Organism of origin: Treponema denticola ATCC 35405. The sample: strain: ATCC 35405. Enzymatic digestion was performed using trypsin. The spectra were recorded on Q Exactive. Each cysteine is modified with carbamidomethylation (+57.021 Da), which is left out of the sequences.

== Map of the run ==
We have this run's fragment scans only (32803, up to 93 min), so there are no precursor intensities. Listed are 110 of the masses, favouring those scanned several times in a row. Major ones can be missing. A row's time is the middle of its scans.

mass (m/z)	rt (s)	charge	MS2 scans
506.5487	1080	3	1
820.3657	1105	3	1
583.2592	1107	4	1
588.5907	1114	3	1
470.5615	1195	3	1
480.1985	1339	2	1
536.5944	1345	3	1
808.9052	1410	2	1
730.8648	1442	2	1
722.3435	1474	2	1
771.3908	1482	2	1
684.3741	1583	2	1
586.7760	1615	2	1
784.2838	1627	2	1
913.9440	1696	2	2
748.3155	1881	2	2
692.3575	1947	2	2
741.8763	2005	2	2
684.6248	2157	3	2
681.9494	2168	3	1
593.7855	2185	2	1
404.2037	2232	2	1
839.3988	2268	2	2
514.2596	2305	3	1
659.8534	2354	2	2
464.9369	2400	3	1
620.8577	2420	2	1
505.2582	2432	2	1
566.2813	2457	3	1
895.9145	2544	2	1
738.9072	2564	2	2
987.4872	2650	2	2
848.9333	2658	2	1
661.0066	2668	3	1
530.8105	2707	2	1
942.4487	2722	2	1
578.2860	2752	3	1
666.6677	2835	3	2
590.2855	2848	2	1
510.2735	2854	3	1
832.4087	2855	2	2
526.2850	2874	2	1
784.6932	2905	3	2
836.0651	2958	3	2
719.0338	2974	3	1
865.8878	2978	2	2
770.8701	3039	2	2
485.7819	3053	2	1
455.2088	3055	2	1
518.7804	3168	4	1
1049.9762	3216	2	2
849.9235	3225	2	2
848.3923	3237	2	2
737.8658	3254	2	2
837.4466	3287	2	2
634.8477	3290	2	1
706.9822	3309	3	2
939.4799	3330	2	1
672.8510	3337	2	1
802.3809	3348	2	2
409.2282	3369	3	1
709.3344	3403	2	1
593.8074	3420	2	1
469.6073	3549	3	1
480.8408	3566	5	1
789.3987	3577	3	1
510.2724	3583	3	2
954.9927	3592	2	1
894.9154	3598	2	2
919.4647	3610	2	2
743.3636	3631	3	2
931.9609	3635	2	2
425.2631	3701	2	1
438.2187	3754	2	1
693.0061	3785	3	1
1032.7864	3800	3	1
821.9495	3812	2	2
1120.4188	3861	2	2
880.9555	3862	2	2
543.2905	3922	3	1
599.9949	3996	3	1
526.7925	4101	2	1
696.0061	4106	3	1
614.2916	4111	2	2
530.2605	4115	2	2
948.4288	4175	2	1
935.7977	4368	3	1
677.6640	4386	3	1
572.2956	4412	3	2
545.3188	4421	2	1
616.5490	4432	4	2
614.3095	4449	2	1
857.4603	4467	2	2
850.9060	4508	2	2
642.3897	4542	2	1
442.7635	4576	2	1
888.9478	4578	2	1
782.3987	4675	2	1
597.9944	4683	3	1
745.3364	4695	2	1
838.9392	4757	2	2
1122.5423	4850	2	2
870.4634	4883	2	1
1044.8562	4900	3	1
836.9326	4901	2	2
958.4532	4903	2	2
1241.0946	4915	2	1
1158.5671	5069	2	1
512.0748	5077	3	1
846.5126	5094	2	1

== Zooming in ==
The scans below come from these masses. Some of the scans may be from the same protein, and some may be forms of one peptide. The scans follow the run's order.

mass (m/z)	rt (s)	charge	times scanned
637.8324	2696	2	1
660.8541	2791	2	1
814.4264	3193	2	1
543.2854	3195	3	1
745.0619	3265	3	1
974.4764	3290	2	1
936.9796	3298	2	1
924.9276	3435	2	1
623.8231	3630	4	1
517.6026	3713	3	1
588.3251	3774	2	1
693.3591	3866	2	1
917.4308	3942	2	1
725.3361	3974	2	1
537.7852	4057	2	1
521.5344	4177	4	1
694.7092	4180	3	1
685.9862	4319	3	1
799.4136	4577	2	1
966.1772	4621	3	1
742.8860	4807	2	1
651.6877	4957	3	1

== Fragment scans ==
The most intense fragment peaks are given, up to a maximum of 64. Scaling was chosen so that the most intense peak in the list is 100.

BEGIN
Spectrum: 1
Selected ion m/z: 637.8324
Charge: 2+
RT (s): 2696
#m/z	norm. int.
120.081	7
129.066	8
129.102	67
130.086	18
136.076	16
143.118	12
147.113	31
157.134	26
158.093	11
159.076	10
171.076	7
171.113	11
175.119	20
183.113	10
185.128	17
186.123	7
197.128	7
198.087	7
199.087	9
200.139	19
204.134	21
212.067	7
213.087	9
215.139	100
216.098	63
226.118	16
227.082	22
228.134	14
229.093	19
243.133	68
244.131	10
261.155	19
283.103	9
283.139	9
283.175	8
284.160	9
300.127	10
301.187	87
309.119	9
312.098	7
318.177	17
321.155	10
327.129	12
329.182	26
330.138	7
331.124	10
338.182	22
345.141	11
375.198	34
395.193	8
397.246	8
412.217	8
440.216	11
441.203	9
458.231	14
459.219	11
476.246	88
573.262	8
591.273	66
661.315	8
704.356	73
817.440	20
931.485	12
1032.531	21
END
First choice: IETNIIDTGGNK
Reliability: 99%
Marked peaks: y1-H2O 129.102, y1-NH3 130.086, y1 147.113, internal-TG 159.076, internal-TN-H2O 198.087, internal-NI-CO 200.139, a2 215.139, internal-TN 216.098, internal-NI 228.134, internal-GGN 229.093, b2 243.133, y2-NH3 244.131, y2 261.155, y3 318.177, internal-ETN-H2O 327.129, internal-TNI 329.182, internal-TGGN 330.138, internal-DTGG 331.124, internal-ETN 345.141, y4 375.198, b4-H2O 440.216, y5-NH3 459.219, y5 476.246, y6-H2O 573.262, y6 591.273, y7 704.356, y8 817.440, y9 931.485, y10 1032.531

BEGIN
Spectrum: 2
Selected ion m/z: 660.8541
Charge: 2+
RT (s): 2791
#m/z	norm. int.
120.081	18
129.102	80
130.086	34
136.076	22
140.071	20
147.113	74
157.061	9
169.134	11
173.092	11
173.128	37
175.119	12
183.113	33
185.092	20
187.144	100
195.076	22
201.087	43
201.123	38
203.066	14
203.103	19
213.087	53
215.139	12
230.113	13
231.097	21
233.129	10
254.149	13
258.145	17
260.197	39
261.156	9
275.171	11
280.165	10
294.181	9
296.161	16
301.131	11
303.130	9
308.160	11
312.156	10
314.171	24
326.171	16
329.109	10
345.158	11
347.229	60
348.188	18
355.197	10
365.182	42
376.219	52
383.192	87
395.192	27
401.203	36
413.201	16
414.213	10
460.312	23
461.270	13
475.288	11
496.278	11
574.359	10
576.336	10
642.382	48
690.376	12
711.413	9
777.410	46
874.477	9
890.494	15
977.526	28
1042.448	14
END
First choice: ETLSLSNTVTQK
Reliability: 99%
Marked peaks: y1-H2O 129.102, y1-NH3 130.086, y1 147.113, a2 203.103, b2-H2O 213.087, b2 231.097, y2-NH3 258.145, y2 275.171, internal-SNT 303.130, b3-H2O 326.171, y3 376.219, b4-H2O 413.201, y4 475.288, y5 576.336, y6 690.376, y7 777.410, y8 890.494, y9 977.526

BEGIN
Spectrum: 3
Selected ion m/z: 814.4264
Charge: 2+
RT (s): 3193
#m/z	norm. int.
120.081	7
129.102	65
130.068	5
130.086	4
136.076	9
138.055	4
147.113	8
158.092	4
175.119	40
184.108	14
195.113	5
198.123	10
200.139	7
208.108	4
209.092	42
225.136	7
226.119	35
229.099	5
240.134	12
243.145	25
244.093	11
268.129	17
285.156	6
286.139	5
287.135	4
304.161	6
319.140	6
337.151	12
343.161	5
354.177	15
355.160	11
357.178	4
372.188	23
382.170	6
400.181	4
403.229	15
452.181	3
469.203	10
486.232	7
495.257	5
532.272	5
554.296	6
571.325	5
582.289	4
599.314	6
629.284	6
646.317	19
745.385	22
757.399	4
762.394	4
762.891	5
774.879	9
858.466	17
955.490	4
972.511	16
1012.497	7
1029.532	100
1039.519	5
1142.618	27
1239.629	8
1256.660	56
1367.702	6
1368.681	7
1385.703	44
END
First choice: NKENIGNLVNEVER
Reliability: 99%
Marked peaks: y1-NH3 158.092, y1 175.119, b2-H2O 225.136, b2-NH3 226.119, b2 243.145, internal-EN 244.093, internal-NIG 285.156, y2-NH3 287.135, y2 304.161, internal-VNE 343.161, b3-H2O 354.177, b3-NH3 355.160, internal-ENI 357.178, b3 372.188, y3 403.229, b4-NH3 469.203, b4 486.232, y4 532.272, b5-NH3 582.289, b5 599.314, y5-NH3 629.284, y5 646.317, y6 745.385, y13²⁺ 757.399, y7 858.466, y8-NH3 955.490, y8 972.511, y9-NH3 1012.497, y9 1029.532, y10 1142.618, y11-NH3 1239.629, y11 1256.660, y12-H2O 1367.702, y12-NH3 1368.681, y12 1385.703

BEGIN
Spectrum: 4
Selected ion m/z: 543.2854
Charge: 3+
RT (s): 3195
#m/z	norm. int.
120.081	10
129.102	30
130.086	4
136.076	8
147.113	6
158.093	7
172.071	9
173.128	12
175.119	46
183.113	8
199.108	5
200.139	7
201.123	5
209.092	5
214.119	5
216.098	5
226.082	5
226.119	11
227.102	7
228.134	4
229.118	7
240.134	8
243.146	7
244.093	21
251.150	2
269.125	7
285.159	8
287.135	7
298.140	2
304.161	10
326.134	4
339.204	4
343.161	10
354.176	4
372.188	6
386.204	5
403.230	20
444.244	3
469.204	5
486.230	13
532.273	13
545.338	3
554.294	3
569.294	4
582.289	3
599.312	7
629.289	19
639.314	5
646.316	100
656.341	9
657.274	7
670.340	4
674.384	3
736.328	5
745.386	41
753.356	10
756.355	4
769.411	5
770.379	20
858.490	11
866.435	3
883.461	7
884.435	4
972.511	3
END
The same neutral mass as scan 3, at another charge and at about the same time. Recurring here: that scan's b5, y1, y2, y3, y4, y5, y6 and y8.
First choice: NKENIGNLVNEVER
Reliability: 99%
Marked peaks: y1-NH3 158.093, internal-GN 172.071, y1 175.119, internal-NI-CO 200.139, internal-VN 214.119, internal-EN-CO 216.098, internal-EN-H2O 226.082, b2-NH3 226.119, internal-NI 228.134, internal-EV 229.118, b2 243.146, internal-EN 244.093, y2-NH3 287.135, y2 304.161, internal-VNE 343.161, b3-H2O 354.176, b3 372.188, y3-NH3 386.204, y3 403.230, b4-NH3 469.204, b4 486.230, y4 532.273, b5-NH3 582.289, b5 599.312, y5-NH3 629.289, b6-NH3 639.314, y5 646.316, b6 656.341, y6 745.386, b7-NH3 753.356, b7 770.379, b8-NH3 866.435, b8 883.461, y8 972.511
Likely interfering peptide: SIKDPEVLAEELKR [z=3] - b2 201.123, b4 444.244, y4 545.338, b6 670.340, y5 674.384, b7 769.411

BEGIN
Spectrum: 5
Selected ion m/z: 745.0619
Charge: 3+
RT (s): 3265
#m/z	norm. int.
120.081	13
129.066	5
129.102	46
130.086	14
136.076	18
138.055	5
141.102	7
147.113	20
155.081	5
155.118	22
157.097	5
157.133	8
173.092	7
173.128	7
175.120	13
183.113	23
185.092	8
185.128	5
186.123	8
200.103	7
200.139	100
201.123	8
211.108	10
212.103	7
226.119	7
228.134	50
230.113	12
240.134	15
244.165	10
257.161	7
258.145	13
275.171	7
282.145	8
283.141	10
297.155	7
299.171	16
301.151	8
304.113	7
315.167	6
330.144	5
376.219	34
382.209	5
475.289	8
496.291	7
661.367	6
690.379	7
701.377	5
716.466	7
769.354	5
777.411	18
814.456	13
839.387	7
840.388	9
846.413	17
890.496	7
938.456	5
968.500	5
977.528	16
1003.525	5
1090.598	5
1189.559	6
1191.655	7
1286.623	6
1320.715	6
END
Compared with scan 2, the neutral mass is about 912.47 Da heavier. The peaks in common include that scan's y1, y2, y3, y4, y6, y7, y8 and y9.
First choice: NLAGATAEGKETLSLSNTVTQK
Reliability: 99%
Marked peaks: internal-AG 129.066, y1-H2O 129.102, y1-NH3 130.086, y1 147.113, internal-AT-H2O 155.081, internal-LA-CO 157.133, internal-AT 173.092, internal-LS-CO 173.128, internal-LS-H2O 183.113, internal-LA 185.128, internal-GK 186.123, internal-AGA 200.103, a2 200.139, internal-LS 201.123, b2-NH3 211.108, internal-TQ-H2O 212.103, b2 228.134, internal-TQ 230.113, y2-H2O 257.161, y2-NH3 258.145, y2 275.171, b3-NH3 282.145, internal-EGK-H2O 297.155, b3 299.171, internal-AGAT 301.151, internal-EGK 315.167, y3 376.219, y4 475.289, y6 690.379, y7 777.411, y8 890.496, y9 977.528, y20²⁺ 1003.525, y11 1191.655

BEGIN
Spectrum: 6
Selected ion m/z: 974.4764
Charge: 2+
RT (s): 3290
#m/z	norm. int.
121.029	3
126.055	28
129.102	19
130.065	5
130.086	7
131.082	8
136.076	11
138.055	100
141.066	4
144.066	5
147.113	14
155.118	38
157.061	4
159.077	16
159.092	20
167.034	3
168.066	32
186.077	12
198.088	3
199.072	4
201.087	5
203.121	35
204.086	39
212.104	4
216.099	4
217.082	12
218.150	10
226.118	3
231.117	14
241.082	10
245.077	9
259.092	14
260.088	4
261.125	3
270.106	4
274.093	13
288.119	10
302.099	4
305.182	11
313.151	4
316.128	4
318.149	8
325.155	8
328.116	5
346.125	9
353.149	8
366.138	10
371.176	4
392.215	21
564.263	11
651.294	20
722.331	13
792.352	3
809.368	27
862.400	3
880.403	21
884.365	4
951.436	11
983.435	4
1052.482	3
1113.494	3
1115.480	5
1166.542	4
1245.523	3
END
First choice: no confident match

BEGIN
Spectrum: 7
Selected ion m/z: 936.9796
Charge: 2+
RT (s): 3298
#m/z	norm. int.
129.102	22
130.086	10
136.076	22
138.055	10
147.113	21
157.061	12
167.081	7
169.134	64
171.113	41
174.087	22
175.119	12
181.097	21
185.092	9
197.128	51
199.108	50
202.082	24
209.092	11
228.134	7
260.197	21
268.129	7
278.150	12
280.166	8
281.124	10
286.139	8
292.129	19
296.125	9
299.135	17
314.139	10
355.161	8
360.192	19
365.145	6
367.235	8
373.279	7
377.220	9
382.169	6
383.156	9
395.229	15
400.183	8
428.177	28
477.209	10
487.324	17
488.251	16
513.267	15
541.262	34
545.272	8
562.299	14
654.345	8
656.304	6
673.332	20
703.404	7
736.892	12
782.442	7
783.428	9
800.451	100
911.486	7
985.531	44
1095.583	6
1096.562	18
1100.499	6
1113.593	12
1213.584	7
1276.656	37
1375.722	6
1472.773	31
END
First choice: NSPTPVYQGQPSENILK picked at isotope +1
Reliability: 99%
Marked peaks: y1-H2O 129.102, y1-NH3 130.086, imm Y 136.076, y1 147.113, internal-SP-H2O 167.081, internal-PV-CO 169.134, internal-PT-CO 171.113, a2 174.087, internal-PT-H2O 181.097, internal-SP 185.092, internal-PV 197.128, internal-PT 199.108, b2 202.082, internal-NI 228.134, y2 260.197, internal-SPT-H2O 268.129, b3-H2O 281.124, internal-SPT 286.139, internal-YQ 292.129, b3 299.135, internal-PVY 360.192, y3 373.279, b4-H2O 382.169, b4-NH3 383.156, internal-PTPV 395.229, b4 400.183, internal-PSEN 428.177, internal-YQGQ 477.209, y4 487.324, internal-PVYQ 488.251, internal-PSENI 541.262, internal-PVYQG 545.272, internal-PSENIL 654.345, internal-PVYQGQ 673.332, y6 703.404, y13²⁺ 736.892, y7-H2O 782.442, y7-NH3 783.428, y7 800.451, y8-NH3 911.486, y9 985.531, y10-H2O 1095.583, y10-NH3 1096.562, y10 1113.593, y11 1276.656, y12 1375.722, y13 1472.773

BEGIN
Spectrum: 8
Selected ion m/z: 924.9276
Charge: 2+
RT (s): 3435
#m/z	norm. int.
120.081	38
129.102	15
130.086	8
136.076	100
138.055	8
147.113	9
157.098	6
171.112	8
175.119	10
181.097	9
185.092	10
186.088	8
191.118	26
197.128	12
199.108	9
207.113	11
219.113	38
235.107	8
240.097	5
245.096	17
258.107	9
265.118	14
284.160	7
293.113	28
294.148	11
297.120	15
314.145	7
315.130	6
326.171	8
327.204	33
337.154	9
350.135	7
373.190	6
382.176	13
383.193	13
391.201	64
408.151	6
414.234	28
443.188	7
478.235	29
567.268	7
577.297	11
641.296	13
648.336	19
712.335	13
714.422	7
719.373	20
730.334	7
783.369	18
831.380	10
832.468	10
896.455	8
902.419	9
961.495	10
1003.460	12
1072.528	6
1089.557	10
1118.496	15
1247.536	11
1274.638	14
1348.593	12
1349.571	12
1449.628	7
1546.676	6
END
First choice: FAYEGQQEIAAYSPM(ox)K
Reliability: 99%
Marked peaks: imm F 120.081, y1-H2O 129.102, y1-NH3 130.086, imm Y 136.076, y1 147.113, internal-SP-CO 157.098, internal-SP 185.092, internal-GQ 186.088, a2 191.118, internal-AY-CO 207.113, b2 219.113, internal-AY 235.107, internal-QE-H2O 240.097, internal-PM(ox) 245.096, internal-QE 258.107, internal-YE-CO 265.118, internal-YE 293.113, y2 294.148, internal-EGQ-H2O 297.120, internal-GQQ 314.145, internal-EGQ 315.130, y3-CH4SO 327.204, internal-YEG 350.135, y3-H2O 373.190, b3 382.176, y3 391.201, y4-CH4SO 414.234, internal-EGQQ 443.188, y4 478.235, y5-CH4SO 577.297, y5 641.296, y6-CH4SO 648.336, y6 712.335, y7-CH4SO 719.373, y7 783.369, y8 896.455, y9-CH4SO 961.495, y10-CH4SO 1089.557, y12-CH4SO 1274.638

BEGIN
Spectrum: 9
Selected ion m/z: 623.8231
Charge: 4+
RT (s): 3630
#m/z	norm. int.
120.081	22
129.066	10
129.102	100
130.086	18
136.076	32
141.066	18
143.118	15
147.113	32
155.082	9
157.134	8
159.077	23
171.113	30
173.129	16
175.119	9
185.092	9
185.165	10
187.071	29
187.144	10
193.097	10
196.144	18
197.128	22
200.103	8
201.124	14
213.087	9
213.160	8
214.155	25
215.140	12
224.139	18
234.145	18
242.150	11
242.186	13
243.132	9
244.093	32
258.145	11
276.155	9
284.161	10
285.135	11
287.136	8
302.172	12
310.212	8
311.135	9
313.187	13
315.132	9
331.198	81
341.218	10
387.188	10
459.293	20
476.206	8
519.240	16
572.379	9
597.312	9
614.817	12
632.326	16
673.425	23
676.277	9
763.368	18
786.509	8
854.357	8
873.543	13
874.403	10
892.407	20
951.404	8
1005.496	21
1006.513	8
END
First choice: IGEGAALFHYNSNNESLTLKPSK picked at isotope +2
Reliability: 90%
Marked peaks: imm F 120.081, y1-H2O 129.102, y1-NH3 130.086, imm Y 136.076, a2 143.118, y1 147.113, b2 171.113, internal-GAA 200.103, y2 234.145, internal-GEG 244.093, internal-SLT-H2O 284.161, internal-SLT 302.172, y3-H2O 313.187, internal-GEGA 315.132, y3 331.198, y4 459.293, y5 572.379, y6 673.425, y7 786.509, y8 873.543

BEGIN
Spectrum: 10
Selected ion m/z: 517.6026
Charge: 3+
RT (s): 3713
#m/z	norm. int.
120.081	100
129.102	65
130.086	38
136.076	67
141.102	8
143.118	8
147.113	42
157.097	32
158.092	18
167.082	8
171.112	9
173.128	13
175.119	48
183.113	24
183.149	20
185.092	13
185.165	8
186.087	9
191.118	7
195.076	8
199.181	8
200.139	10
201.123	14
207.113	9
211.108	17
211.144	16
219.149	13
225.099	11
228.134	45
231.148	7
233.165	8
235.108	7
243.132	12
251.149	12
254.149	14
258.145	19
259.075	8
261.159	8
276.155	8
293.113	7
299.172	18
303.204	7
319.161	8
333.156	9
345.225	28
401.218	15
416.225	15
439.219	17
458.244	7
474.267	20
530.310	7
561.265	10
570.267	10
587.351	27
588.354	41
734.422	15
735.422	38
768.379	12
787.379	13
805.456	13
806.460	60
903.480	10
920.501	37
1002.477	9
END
First choice: SPLIHSFSLEYEK picked at isotope +1
Reliability: 99%
Marked peaks: imm F 120.081, y1-H2O 129.102, y1-NH3 130.086, imm Y 136.076, y1 147.113, a2 157.097, b2-H2O 167.082, b2 185.092, y3-H2O²⁺ 211.108, y2-H2O 258.145, y2 276.155, y3 439.219, b5-H2O 530.310, y9-H2O²⁺ 561.265, y9²⁺ 570.267, y6 768.379, y8 1002.477

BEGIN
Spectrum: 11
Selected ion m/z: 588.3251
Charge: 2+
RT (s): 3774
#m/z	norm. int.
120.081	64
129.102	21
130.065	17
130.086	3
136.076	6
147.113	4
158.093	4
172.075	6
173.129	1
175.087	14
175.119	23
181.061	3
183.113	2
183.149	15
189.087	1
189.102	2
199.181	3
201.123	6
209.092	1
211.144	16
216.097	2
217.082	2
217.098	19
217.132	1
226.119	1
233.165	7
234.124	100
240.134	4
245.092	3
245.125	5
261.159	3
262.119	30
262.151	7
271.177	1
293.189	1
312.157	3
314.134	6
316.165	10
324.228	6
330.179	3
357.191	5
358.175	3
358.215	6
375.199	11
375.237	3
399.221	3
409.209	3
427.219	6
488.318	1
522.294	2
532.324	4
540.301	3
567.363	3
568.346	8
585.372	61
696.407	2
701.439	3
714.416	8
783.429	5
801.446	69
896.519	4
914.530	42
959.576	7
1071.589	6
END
First choice: NFISEPIISR
Reliability: 99%
Marked peaks: imm F 120.081, y1-NH3 158.093, internal-IS-CO 173.129, y1 175.119, internal-IS-H2O 183.113, internal-PI-CO 183.149, internal-SE-CO 189.087, internal-IS 201.123, internal-PI 211.144, internal-SE 217.082, internal-FI-CO 233.165, a2 234.124, b2-NH3 245.092, y2-NH3 245.125, internal-FI 261.159, b2 262.119, y2 262.151, y5²⁺ 293.189, internal-SEP 314.134, internal-PII 324.228, b3-H2O 357.191, b3-NH3 358.175, b3 375.199, y3 375.237, internal-ISEP 427.219, y4 488.318, y9-H2O²⁺ 522.294, y5-H2O 567.363, y5-NH3 568.346, y5 585.372, y6-H2O 696.407, y6 714.416, y7-H2O 783.429, y7 801.446, y8-H2O 896.519, y8 914.530

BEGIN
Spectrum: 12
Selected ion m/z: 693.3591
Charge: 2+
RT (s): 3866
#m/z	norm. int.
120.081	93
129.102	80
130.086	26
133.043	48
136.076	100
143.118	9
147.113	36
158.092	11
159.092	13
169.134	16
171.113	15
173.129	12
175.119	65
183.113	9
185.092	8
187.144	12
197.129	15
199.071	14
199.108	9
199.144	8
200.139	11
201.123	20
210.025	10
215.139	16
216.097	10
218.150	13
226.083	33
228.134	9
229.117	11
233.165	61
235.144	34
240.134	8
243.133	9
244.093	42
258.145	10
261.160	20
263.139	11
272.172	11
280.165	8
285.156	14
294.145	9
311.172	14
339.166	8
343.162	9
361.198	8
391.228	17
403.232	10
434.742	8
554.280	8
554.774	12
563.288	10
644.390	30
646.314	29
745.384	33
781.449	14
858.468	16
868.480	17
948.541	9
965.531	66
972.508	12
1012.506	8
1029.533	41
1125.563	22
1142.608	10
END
Relative to scan 4, this peptide measures about 242.13 Da lighter. Shared peaks include scan 4's y1, y3, y5, y6 and y8. Moved by the same mass: scan 4's b4 to 244.093 (b2 here).
First choice: ENIGNLVNEVER
Reliability: 90%
Marked peaks: y1-NH3 158.092, y1 175.119, a2 216.097, b2-H2O 226.083, b2 244.093, internal-NIG 285.156, b3-H2O 339.166, internal-VNE 343.162, y3 403.232, y5 646.314, y6 745.384, y7 858.468, y8 972.508, y9-NH3 1012.506, y9 1029.533, y10 1142.608

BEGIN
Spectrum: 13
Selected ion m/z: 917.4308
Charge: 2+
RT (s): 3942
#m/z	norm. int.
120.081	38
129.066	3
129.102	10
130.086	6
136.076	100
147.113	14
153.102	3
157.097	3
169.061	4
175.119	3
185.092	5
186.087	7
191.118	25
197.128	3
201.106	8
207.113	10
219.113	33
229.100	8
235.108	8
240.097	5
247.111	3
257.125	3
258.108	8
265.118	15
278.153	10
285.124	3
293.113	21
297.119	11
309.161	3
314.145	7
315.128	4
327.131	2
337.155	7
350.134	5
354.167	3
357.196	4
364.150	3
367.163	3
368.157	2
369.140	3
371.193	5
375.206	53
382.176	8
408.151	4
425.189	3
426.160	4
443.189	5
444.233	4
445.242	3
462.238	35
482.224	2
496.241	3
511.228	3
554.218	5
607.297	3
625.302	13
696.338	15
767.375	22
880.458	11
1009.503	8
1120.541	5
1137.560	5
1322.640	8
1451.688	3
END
First choice: FAYEGQQEIAAYSPMK picked at isotope +1
Reliability: 99%
Marked peaks: imm F 120.081, y1-H2O 129.102, y1-NH3 130.086, imm Y 136.076, y1 147.113, internal-SP-CO 157.097, internal-SP 185.092, internal-GQ 186.087, a2 191.118, internal-PM-CO 201.106, internal-AY-CO 207.113, b2 219.113, internal-PM 229.100, internal-AY 235.108, internal-QE-H2O 240.097, internal-QQ 257.125, internal-QE 258.108, internal-YE-CO 265.118, y2 278.153, internal-YE 293.113, internal-EGQ-H2O 297.119, internal-GQQ 314.145, internal-EGQ 315.128, internal-YEG 350.134, y3-H2O 357.196, internal-AYE 364.150, internal-QEI 371.193, y3 375.206, b3 382.176, internal-EGQQ 443.189, y4 462.238, y5-H2O 607.297, y5 625.302, y6 696.338, y7 767.375, y8 880.458, y9 1009.503, y10-NH3 1120.541, y10 1137.560, y12 1322.640, y13 1451.688

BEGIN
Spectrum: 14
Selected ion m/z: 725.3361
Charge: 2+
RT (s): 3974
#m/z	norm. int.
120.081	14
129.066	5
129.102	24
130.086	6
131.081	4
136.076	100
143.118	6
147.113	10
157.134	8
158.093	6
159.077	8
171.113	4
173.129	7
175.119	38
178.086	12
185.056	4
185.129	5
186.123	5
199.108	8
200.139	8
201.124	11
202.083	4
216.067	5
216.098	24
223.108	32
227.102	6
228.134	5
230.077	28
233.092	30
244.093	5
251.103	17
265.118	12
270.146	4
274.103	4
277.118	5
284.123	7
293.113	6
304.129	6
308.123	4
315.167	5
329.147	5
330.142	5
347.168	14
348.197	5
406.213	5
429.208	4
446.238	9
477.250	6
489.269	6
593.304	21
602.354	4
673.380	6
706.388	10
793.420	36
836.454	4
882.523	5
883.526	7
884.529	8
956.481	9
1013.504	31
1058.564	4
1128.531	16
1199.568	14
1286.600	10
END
First choice: YSADGYSIFVGDR
Reliability: 99%
Marked peaks: imm F 120.081, internal-SA-CO 131.081, imm Y 136.076, y1-NH3 158.093, internal-SA 159.077, internal-SI-CO 173.129, y1 175.119, internal-SI 201.124, a2 223.108, b2-H2O 233.092, internal-ADG 244.093, b2 251.103, internal-SAD 274.103, b3-H2O 304.129, internal-GYS 308.123, y3-NH3 330.142, y3 347.168, y4-NH3 429.208, y4 446.238, y5 593.304, y6 706.388, y7 793.420, y8 956.481, y9 1013.504, y10 1128.531, y11 1199.568, y12 1286.600

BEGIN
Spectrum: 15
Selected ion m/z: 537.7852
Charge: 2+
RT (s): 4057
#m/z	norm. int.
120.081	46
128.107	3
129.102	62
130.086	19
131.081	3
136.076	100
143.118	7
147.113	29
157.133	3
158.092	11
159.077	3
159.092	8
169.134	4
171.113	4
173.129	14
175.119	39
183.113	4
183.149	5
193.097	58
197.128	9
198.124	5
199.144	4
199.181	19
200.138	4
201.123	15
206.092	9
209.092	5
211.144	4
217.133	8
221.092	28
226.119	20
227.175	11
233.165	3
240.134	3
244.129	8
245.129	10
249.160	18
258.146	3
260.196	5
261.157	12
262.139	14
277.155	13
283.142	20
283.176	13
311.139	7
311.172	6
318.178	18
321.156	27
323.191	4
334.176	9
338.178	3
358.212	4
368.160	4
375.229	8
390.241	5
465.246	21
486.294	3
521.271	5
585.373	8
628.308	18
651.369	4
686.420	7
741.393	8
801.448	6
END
First choice: GYLIYFGNK
Reliability: 99%
Marked peaks: imm F 120.081, y1-H2O 129.102, y1-NH3 130.086, imm Y 136.076, y1 147.113, a2 193.097, internal-LI-CO 199.181, b2 221.092, internal-LI 227.175, y2-NH3 244.129, internal-YL-CO 249.160, y2 261.157, internal-YL 277.155, internal-YF-CO 283.142, internal-YF 311.139, y3 318.178, b3 334.176, internal-YFG 368.160, internal-YLI 390.241, y4 465.246, y5 628.308, y6 741.393

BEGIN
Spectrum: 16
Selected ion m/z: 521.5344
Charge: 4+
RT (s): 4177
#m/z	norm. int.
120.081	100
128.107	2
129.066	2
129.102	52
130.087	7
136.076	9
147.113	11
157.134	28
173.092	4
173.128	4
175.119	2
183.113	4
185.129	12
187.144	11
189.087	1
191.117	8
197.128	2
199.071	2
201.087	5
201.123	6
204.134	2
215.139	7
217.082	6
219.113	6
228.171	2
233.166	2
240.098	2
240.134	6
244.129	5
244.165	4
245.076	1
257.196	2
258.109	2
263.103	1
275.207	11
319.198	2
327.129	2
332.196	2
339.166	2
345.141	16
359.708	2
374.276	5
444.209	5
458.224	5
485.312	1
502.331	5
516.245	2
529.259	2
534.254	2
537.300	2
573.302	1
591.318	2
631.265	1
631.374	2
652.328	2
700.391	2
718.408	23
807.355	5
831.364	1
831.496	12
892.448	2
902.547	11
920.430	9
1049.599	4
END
First choice: LAEEKFDSIFALSEQVKK picked at isotope +1
Reliability: 99%
Marked peaks: imm F 120.081, y1-H2O 129.102, y1-NH3 130.087, y1 147.113, a2 157.134, internal-AE-CO 173.092, internal-SI-CO 173.128, internal-SI-H2O 183.113, b2 185.129, internal-SE-CO 189.087, internal-FA-CO 191.117, internal-SE-H2O 199.071, internal-AE 201.087, internal-SI 201.123, internal-SE 217.082, internal-FA 219.113, internal-VK 228.171, internal-EQ-H2O 240.098, y2-H2O 257.196, internal-EQ 258.109, internal-FD 263.103, y2 275.207, internal-SEQ-H2O 327.129, internal-IFA 332.196, internal-SEQ 345.141, y6²⁺ 359.708, y3 374.276, internal-SEQV 444.209, internal-AEEK 458.224, y4-NH3 485.312, y4 502.331, internal-EEKF 534.254, y5 631.374, y6 718.408, y7 831.496, b8 920.430, y9 1049.599

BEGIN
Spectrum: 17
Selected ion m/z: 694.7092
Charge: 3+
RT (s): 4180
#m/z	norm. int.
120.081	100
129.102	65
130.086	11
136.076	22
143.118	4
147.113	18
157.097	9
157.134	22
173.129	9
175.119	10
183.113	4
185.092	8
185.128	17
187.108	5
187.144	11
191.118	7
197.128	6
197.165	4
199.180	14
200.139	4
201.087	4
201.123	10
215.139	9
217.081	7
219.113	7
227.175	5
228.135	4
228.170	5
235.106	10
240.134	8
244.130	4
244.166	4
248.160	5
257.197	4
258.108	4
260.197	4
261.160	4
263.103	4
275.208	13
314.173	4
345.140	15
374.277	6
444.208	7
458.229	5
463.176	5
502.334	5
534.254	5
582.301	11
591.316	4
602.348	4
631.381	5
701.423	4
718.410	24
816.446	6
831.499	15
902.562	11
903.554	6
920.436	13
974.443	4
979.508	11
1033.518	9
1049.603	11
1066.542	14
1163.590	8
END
First choice: LAEEKFDSIFALSEQVKK
Reliability: 99%
Marked peaks: imm F 120.081, y1-H2O 129.102, y1-NH3 130.086, y1 147.113, a2 157.134, internal-SI-CO 173.129, internal-SI-H2O 183.113, b2 185.128, internal-FA-CO 191.118, internal-QV-CO 200.139, internal-AE 201.087, internal-SI 201.123, internal-SE 217.081, internal-FA 219.113, internal-QV 228.135, internal-VK 228.170, internal-FD-CO 235.106, y2-H2O 257.197, internal-EQ 258.108, internal-IF 261.160, internal-FD 263.103, y2 275.208, b3 314.173, internal-SEQ 345.140, y3 374.277, internal-SEQV 444.208, y4 502.334, internal-EEKF 534.254, y5 631.381, y6 718.410, y7 831.499, b8 920.436, b9 1033.518, y9 1049.603
Likely interfering peptide: ILPSYDVNEVLK [z=2] - b2 227.175, y2 260.197, y5 602.348, y6 701.423, y7 816.446, y8 979.508, y9 1066.542, y10 1163.590

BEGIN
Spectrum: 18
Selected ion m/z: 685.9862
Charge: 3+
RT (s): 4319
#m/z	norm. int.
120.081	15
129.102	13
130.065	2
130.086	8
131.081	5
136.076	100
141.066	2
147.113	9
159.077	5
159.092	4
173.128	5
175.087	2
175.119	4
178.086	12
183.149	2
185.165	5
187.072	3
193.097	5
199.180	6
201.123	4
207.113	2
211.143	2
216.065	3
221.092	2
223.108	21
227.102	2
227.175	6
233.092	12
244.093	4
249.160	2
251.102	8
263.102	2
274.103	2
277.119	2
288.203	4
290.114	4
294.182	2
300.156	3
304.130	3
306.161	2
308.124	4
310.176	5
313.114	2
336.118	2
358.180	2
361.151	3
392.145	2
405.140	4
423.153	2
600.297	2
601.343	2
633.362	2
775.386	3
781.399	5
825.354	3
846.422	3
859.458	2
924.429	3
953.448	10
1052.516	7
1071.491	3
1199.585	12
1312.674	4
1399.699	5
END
Compared with scan 14, this peptide measures about 606.28 Da heavier. The peaks in common include that scan's b2. Shifted by that mass: scan 14's y1 to 781.399 (y5 here), y3 to 953.448 (y7 here), y4 to 1052.516 (y8 here), y5 to 1199.585 (y9 here), y6 to 1312.674 (y10 here).
First choice: YSADGYSIFVGDREWYK
Reliability: 99%
Marked peaks: imm F 120.081, y1-H2O 129.102, y1-NH3 130.086, internal-SA-CO 131.081, imm Y 136.076, internal-SA-H2O 141.066, y1 147.113, internal-SA 159.077, imm W 159.092, internal-SI-CO 173.128, internal-AD 187.072, internal-GY-CO 193.097, internal-SI 201.123, internal-GY 221.092, a2 223.108, b2-H2O 233.092, internal-ADG 244.093, b2 251.102, internal-SAD 274.103, internal-GYS-H2O 290.114, b3-H2O 304.130, internal-GYS 308.124, y2 310.176, internal-DGY 336.118, internal-DGYS 423.153, y9²⁺ 600.297, y5 781.399, y7 953.448, y8 1052.516, y9 1199.585, y10 1312.674, y11 1399.699

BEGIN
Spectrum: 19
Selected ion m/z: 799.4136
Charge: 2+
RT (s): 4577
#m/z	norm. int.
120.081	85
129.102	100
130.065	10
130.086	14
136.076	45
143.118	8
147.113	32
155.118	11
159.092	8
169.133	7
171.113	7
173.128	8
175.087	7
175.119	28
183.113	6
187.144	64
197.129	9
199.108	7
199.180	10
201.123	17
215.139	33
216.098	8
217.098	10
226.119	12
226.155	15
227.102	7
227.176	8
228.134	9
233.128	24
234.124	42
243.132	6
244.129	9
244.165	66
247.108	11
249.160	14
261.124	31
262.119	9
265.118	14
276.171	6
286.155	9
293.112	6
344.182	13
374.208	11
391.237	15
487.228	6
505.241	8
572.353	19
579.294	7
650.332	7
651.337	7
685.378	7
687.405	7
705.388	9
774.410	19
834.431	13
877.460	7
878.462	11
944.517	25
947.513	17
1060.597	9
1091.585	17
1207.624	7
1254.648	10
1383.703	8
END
First choice: TIEYFGISDINGIR
Reliability: 99%
Marked peaks: imm F 120.081, imm Y 136.076, y1 175.119, a2 187.144, b2-H2O 197.129, b2 215.139, b3 344.182, y5 572.353, y7 774.410, y9 944.517, y10 1091.585, y11 1254.648, y12 1383.703
Likely interfering peptide: NFKDTIGAVAGMFPK [z=2] - y1 147.113, y2 244.165, b2 262.119, y3 391.237, b4 505.241, y5 579.294, y6 650.332, y9 877.460

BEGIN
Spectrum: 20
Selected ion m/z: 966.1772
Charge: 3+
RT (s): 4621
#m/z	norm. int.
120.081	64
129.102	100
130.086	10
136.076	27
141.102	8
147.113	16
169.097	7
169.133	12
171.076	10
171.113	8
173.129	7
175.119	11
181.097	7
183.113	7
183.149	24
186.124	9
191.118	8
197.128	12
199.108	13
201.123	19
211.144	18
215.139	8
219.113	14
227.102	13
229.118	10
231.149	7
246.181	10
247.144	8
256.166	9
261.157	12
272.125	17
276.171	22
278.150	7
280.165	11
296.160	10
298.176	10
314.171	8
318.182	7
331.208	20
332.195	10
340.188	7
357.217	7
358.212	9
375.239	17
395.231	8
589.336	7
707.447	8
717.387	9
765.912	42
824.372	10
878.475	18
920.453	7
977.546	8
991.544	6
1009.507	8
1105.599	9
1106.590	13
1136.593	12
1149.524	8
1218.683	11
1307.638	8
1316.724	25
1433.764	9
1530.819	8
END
First choice: EVLTAIHNINLITSQVNDGSAEMLAGGK picked at isotope +1
Reliability: 85%
Also possible: another sequence or form (15%)
Marked peaks: y1-H2O 129.102, y1-NH3 130.086, y1 147.113, y2-H2O 186.124, a2 201.123, b2 229.118, y3 261.157, y4 332.195, b8 878.475, y10 920.453, b9 991.544, y20²⁺ 1009.507, b10 1105.599, y12 1149.524, b11 1218.683

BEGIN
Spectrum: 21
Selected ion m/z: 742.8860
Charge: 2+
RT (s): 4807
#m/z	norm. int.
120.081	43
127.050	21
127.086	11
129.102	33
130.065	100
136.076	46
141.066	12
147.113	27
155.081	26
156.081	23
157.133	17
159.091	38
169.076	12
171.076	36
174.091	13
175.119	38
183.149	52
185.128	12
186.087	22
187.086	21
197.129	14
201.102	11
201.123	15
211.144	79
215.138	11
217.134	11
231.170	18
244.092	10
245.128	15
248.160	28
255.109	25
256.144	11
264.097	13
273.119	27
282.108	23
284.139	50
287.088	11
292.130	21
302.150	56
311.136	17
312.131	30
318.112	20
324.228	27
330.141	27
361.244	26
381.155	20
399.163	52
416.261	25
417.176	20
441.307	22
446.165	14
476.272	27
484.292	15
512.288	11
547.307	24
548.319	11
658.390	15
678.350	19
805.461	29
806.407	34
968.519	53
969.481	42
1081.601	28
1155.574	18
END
First choice: ANSMLYFLEGLAR
Reliability: 90%
Marked peaks: imm F 120.081, imm Y 136.076, y1 175.119, b2 186.087, b3-H2O 255.109, b3 273.119, y4 416.261, y6 658.390, y7 805.461, y8 968.519, y9 1081.601

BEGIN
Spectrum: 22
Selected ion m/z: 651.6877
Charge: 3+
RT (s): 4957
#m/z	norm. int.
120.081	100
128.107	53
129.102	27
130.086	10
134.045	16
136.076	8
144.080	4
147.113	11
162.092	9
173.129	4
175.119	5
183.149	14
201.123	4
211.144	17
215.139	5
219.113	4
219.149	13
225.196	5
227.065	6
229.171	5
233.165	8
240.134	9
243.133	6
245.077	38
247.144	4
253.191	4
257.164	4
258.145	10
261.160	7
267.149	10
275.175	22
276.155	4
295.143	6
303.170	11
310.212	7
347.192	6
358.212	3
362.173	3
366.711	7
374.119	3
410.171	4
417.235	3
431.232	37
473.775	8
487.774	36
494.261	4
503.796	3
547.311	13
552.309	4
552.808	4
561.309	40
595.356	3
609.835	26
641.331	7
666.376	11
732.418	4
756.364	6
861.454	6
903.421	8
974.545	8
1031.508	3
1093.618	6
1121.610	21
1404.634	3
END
First choice: unidentified

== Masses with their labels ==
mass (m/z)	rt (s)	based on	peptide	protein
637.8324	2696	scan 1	IETNIIDTGGNK	Fibronectin type III domain protein (Q73QJ7)
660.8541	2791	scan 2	ETLSLSNTVTQK	Methyl-accepting chemotaxis protein (Q73QF9)
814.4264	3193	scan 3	NKENIGNLVNEVER	Methyl-accepting chemotaxis protein (Q73QF9)
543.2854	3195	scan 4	NKENIGNLVNEVER	Methyl-accepting chemotaxis protein (Q73QF9)
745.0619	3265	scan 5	NLAGATAEGKETLSLSNTVTQK	Methyl-accepting chemotaxis protein (Q73QF9)
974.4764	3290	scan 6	unassigned	-
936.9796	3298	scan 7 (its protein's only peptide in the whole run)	NSPTPVYQGQPSENILK picked at isotope +1	Nickel/cobalt efflux system (Q73RH2) (rests on one peptide)
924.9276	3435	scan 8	FAYEGQQEIAAYSPM(ox)K	Methyl-accepting chemotaxis protein (Q73QF9)
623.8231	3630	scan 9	IGEGAALFHYNSNNESLTLKPSK picked at isotope +2	Fibronectin type III domain protein (Q73QJ7)
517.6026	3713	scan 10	SPLIHSFSLEYEK picked at isotope +1	Fibronectin type III domain protein (Q73QJ7)
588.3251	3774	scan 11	NFISEPIISR	Methyl-accepting chemotaxis protein (Q73QF9)
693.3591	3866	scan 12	ENIGNLVNEVER	Methyl-accepting chemotaxis protein (Q73QF9)
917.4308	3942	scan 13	FAYEGQQEIAAYSPMK picked at isotope +1	Methyl-accepting chemotaxis protein (Q73QF9)
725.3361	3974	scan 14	YSADGYSIFVGDR	Methyl-accepting chemotaxis protein (Q73QF9)
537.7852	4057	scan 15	GYLIYFGNK	Fibronectin type III domain protein (Q73QJ7)
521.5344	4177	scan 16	LAEEKFDSIFALSEQVKK picked at isotope +1	Methyl-accepting chemotaxis protein (Q73QF9)
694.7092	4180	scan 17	LAEEKFDSIFALSEQVKK	Methyl-accepting chemotaxis protein (Q73QF9)
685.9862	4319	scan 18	YSADGYSIFVGDREWYK	Methyl-accepting chemotaxis protein (Q73QF9)
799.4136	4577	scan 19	TIEYFGISDINGIR	Methyl-accepting chemotaxis protein (Q73QF9)
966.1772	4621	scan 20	EVLTAIHNINLITSQVNDGSAEMLAGGK picked at isotope +1	Methyl-accepting chemotaxis protein (Q73QF9)
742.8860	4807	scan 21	ANSMLYFLEGLAR	Methyl-accepting chemotaxis protein (Q73QF9)
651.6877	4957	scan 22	unassigned	-

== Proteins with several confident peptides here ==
- Scans 1, 9, 10 and 15: 4 peptides of Fibronectin type III domain protein (TDE_0446, Q73QJ7). These scans cover residues 97-119, 298-309, 379-391 and 424-432 of its 499 residues.
- Scans 2, 3, 4, 5, 8, 11, 12, 13, 14, 16, 17, 18, 19, 20 and 21: 12 peptides of Methyl-accepting chemotaxis protein (TDE_0484, Q73QF9). These scans cover residues 70-82, 109-139, 146-155, 258-273, 479-500, 584-601, 619-646 and 690-703 of its 706 residues.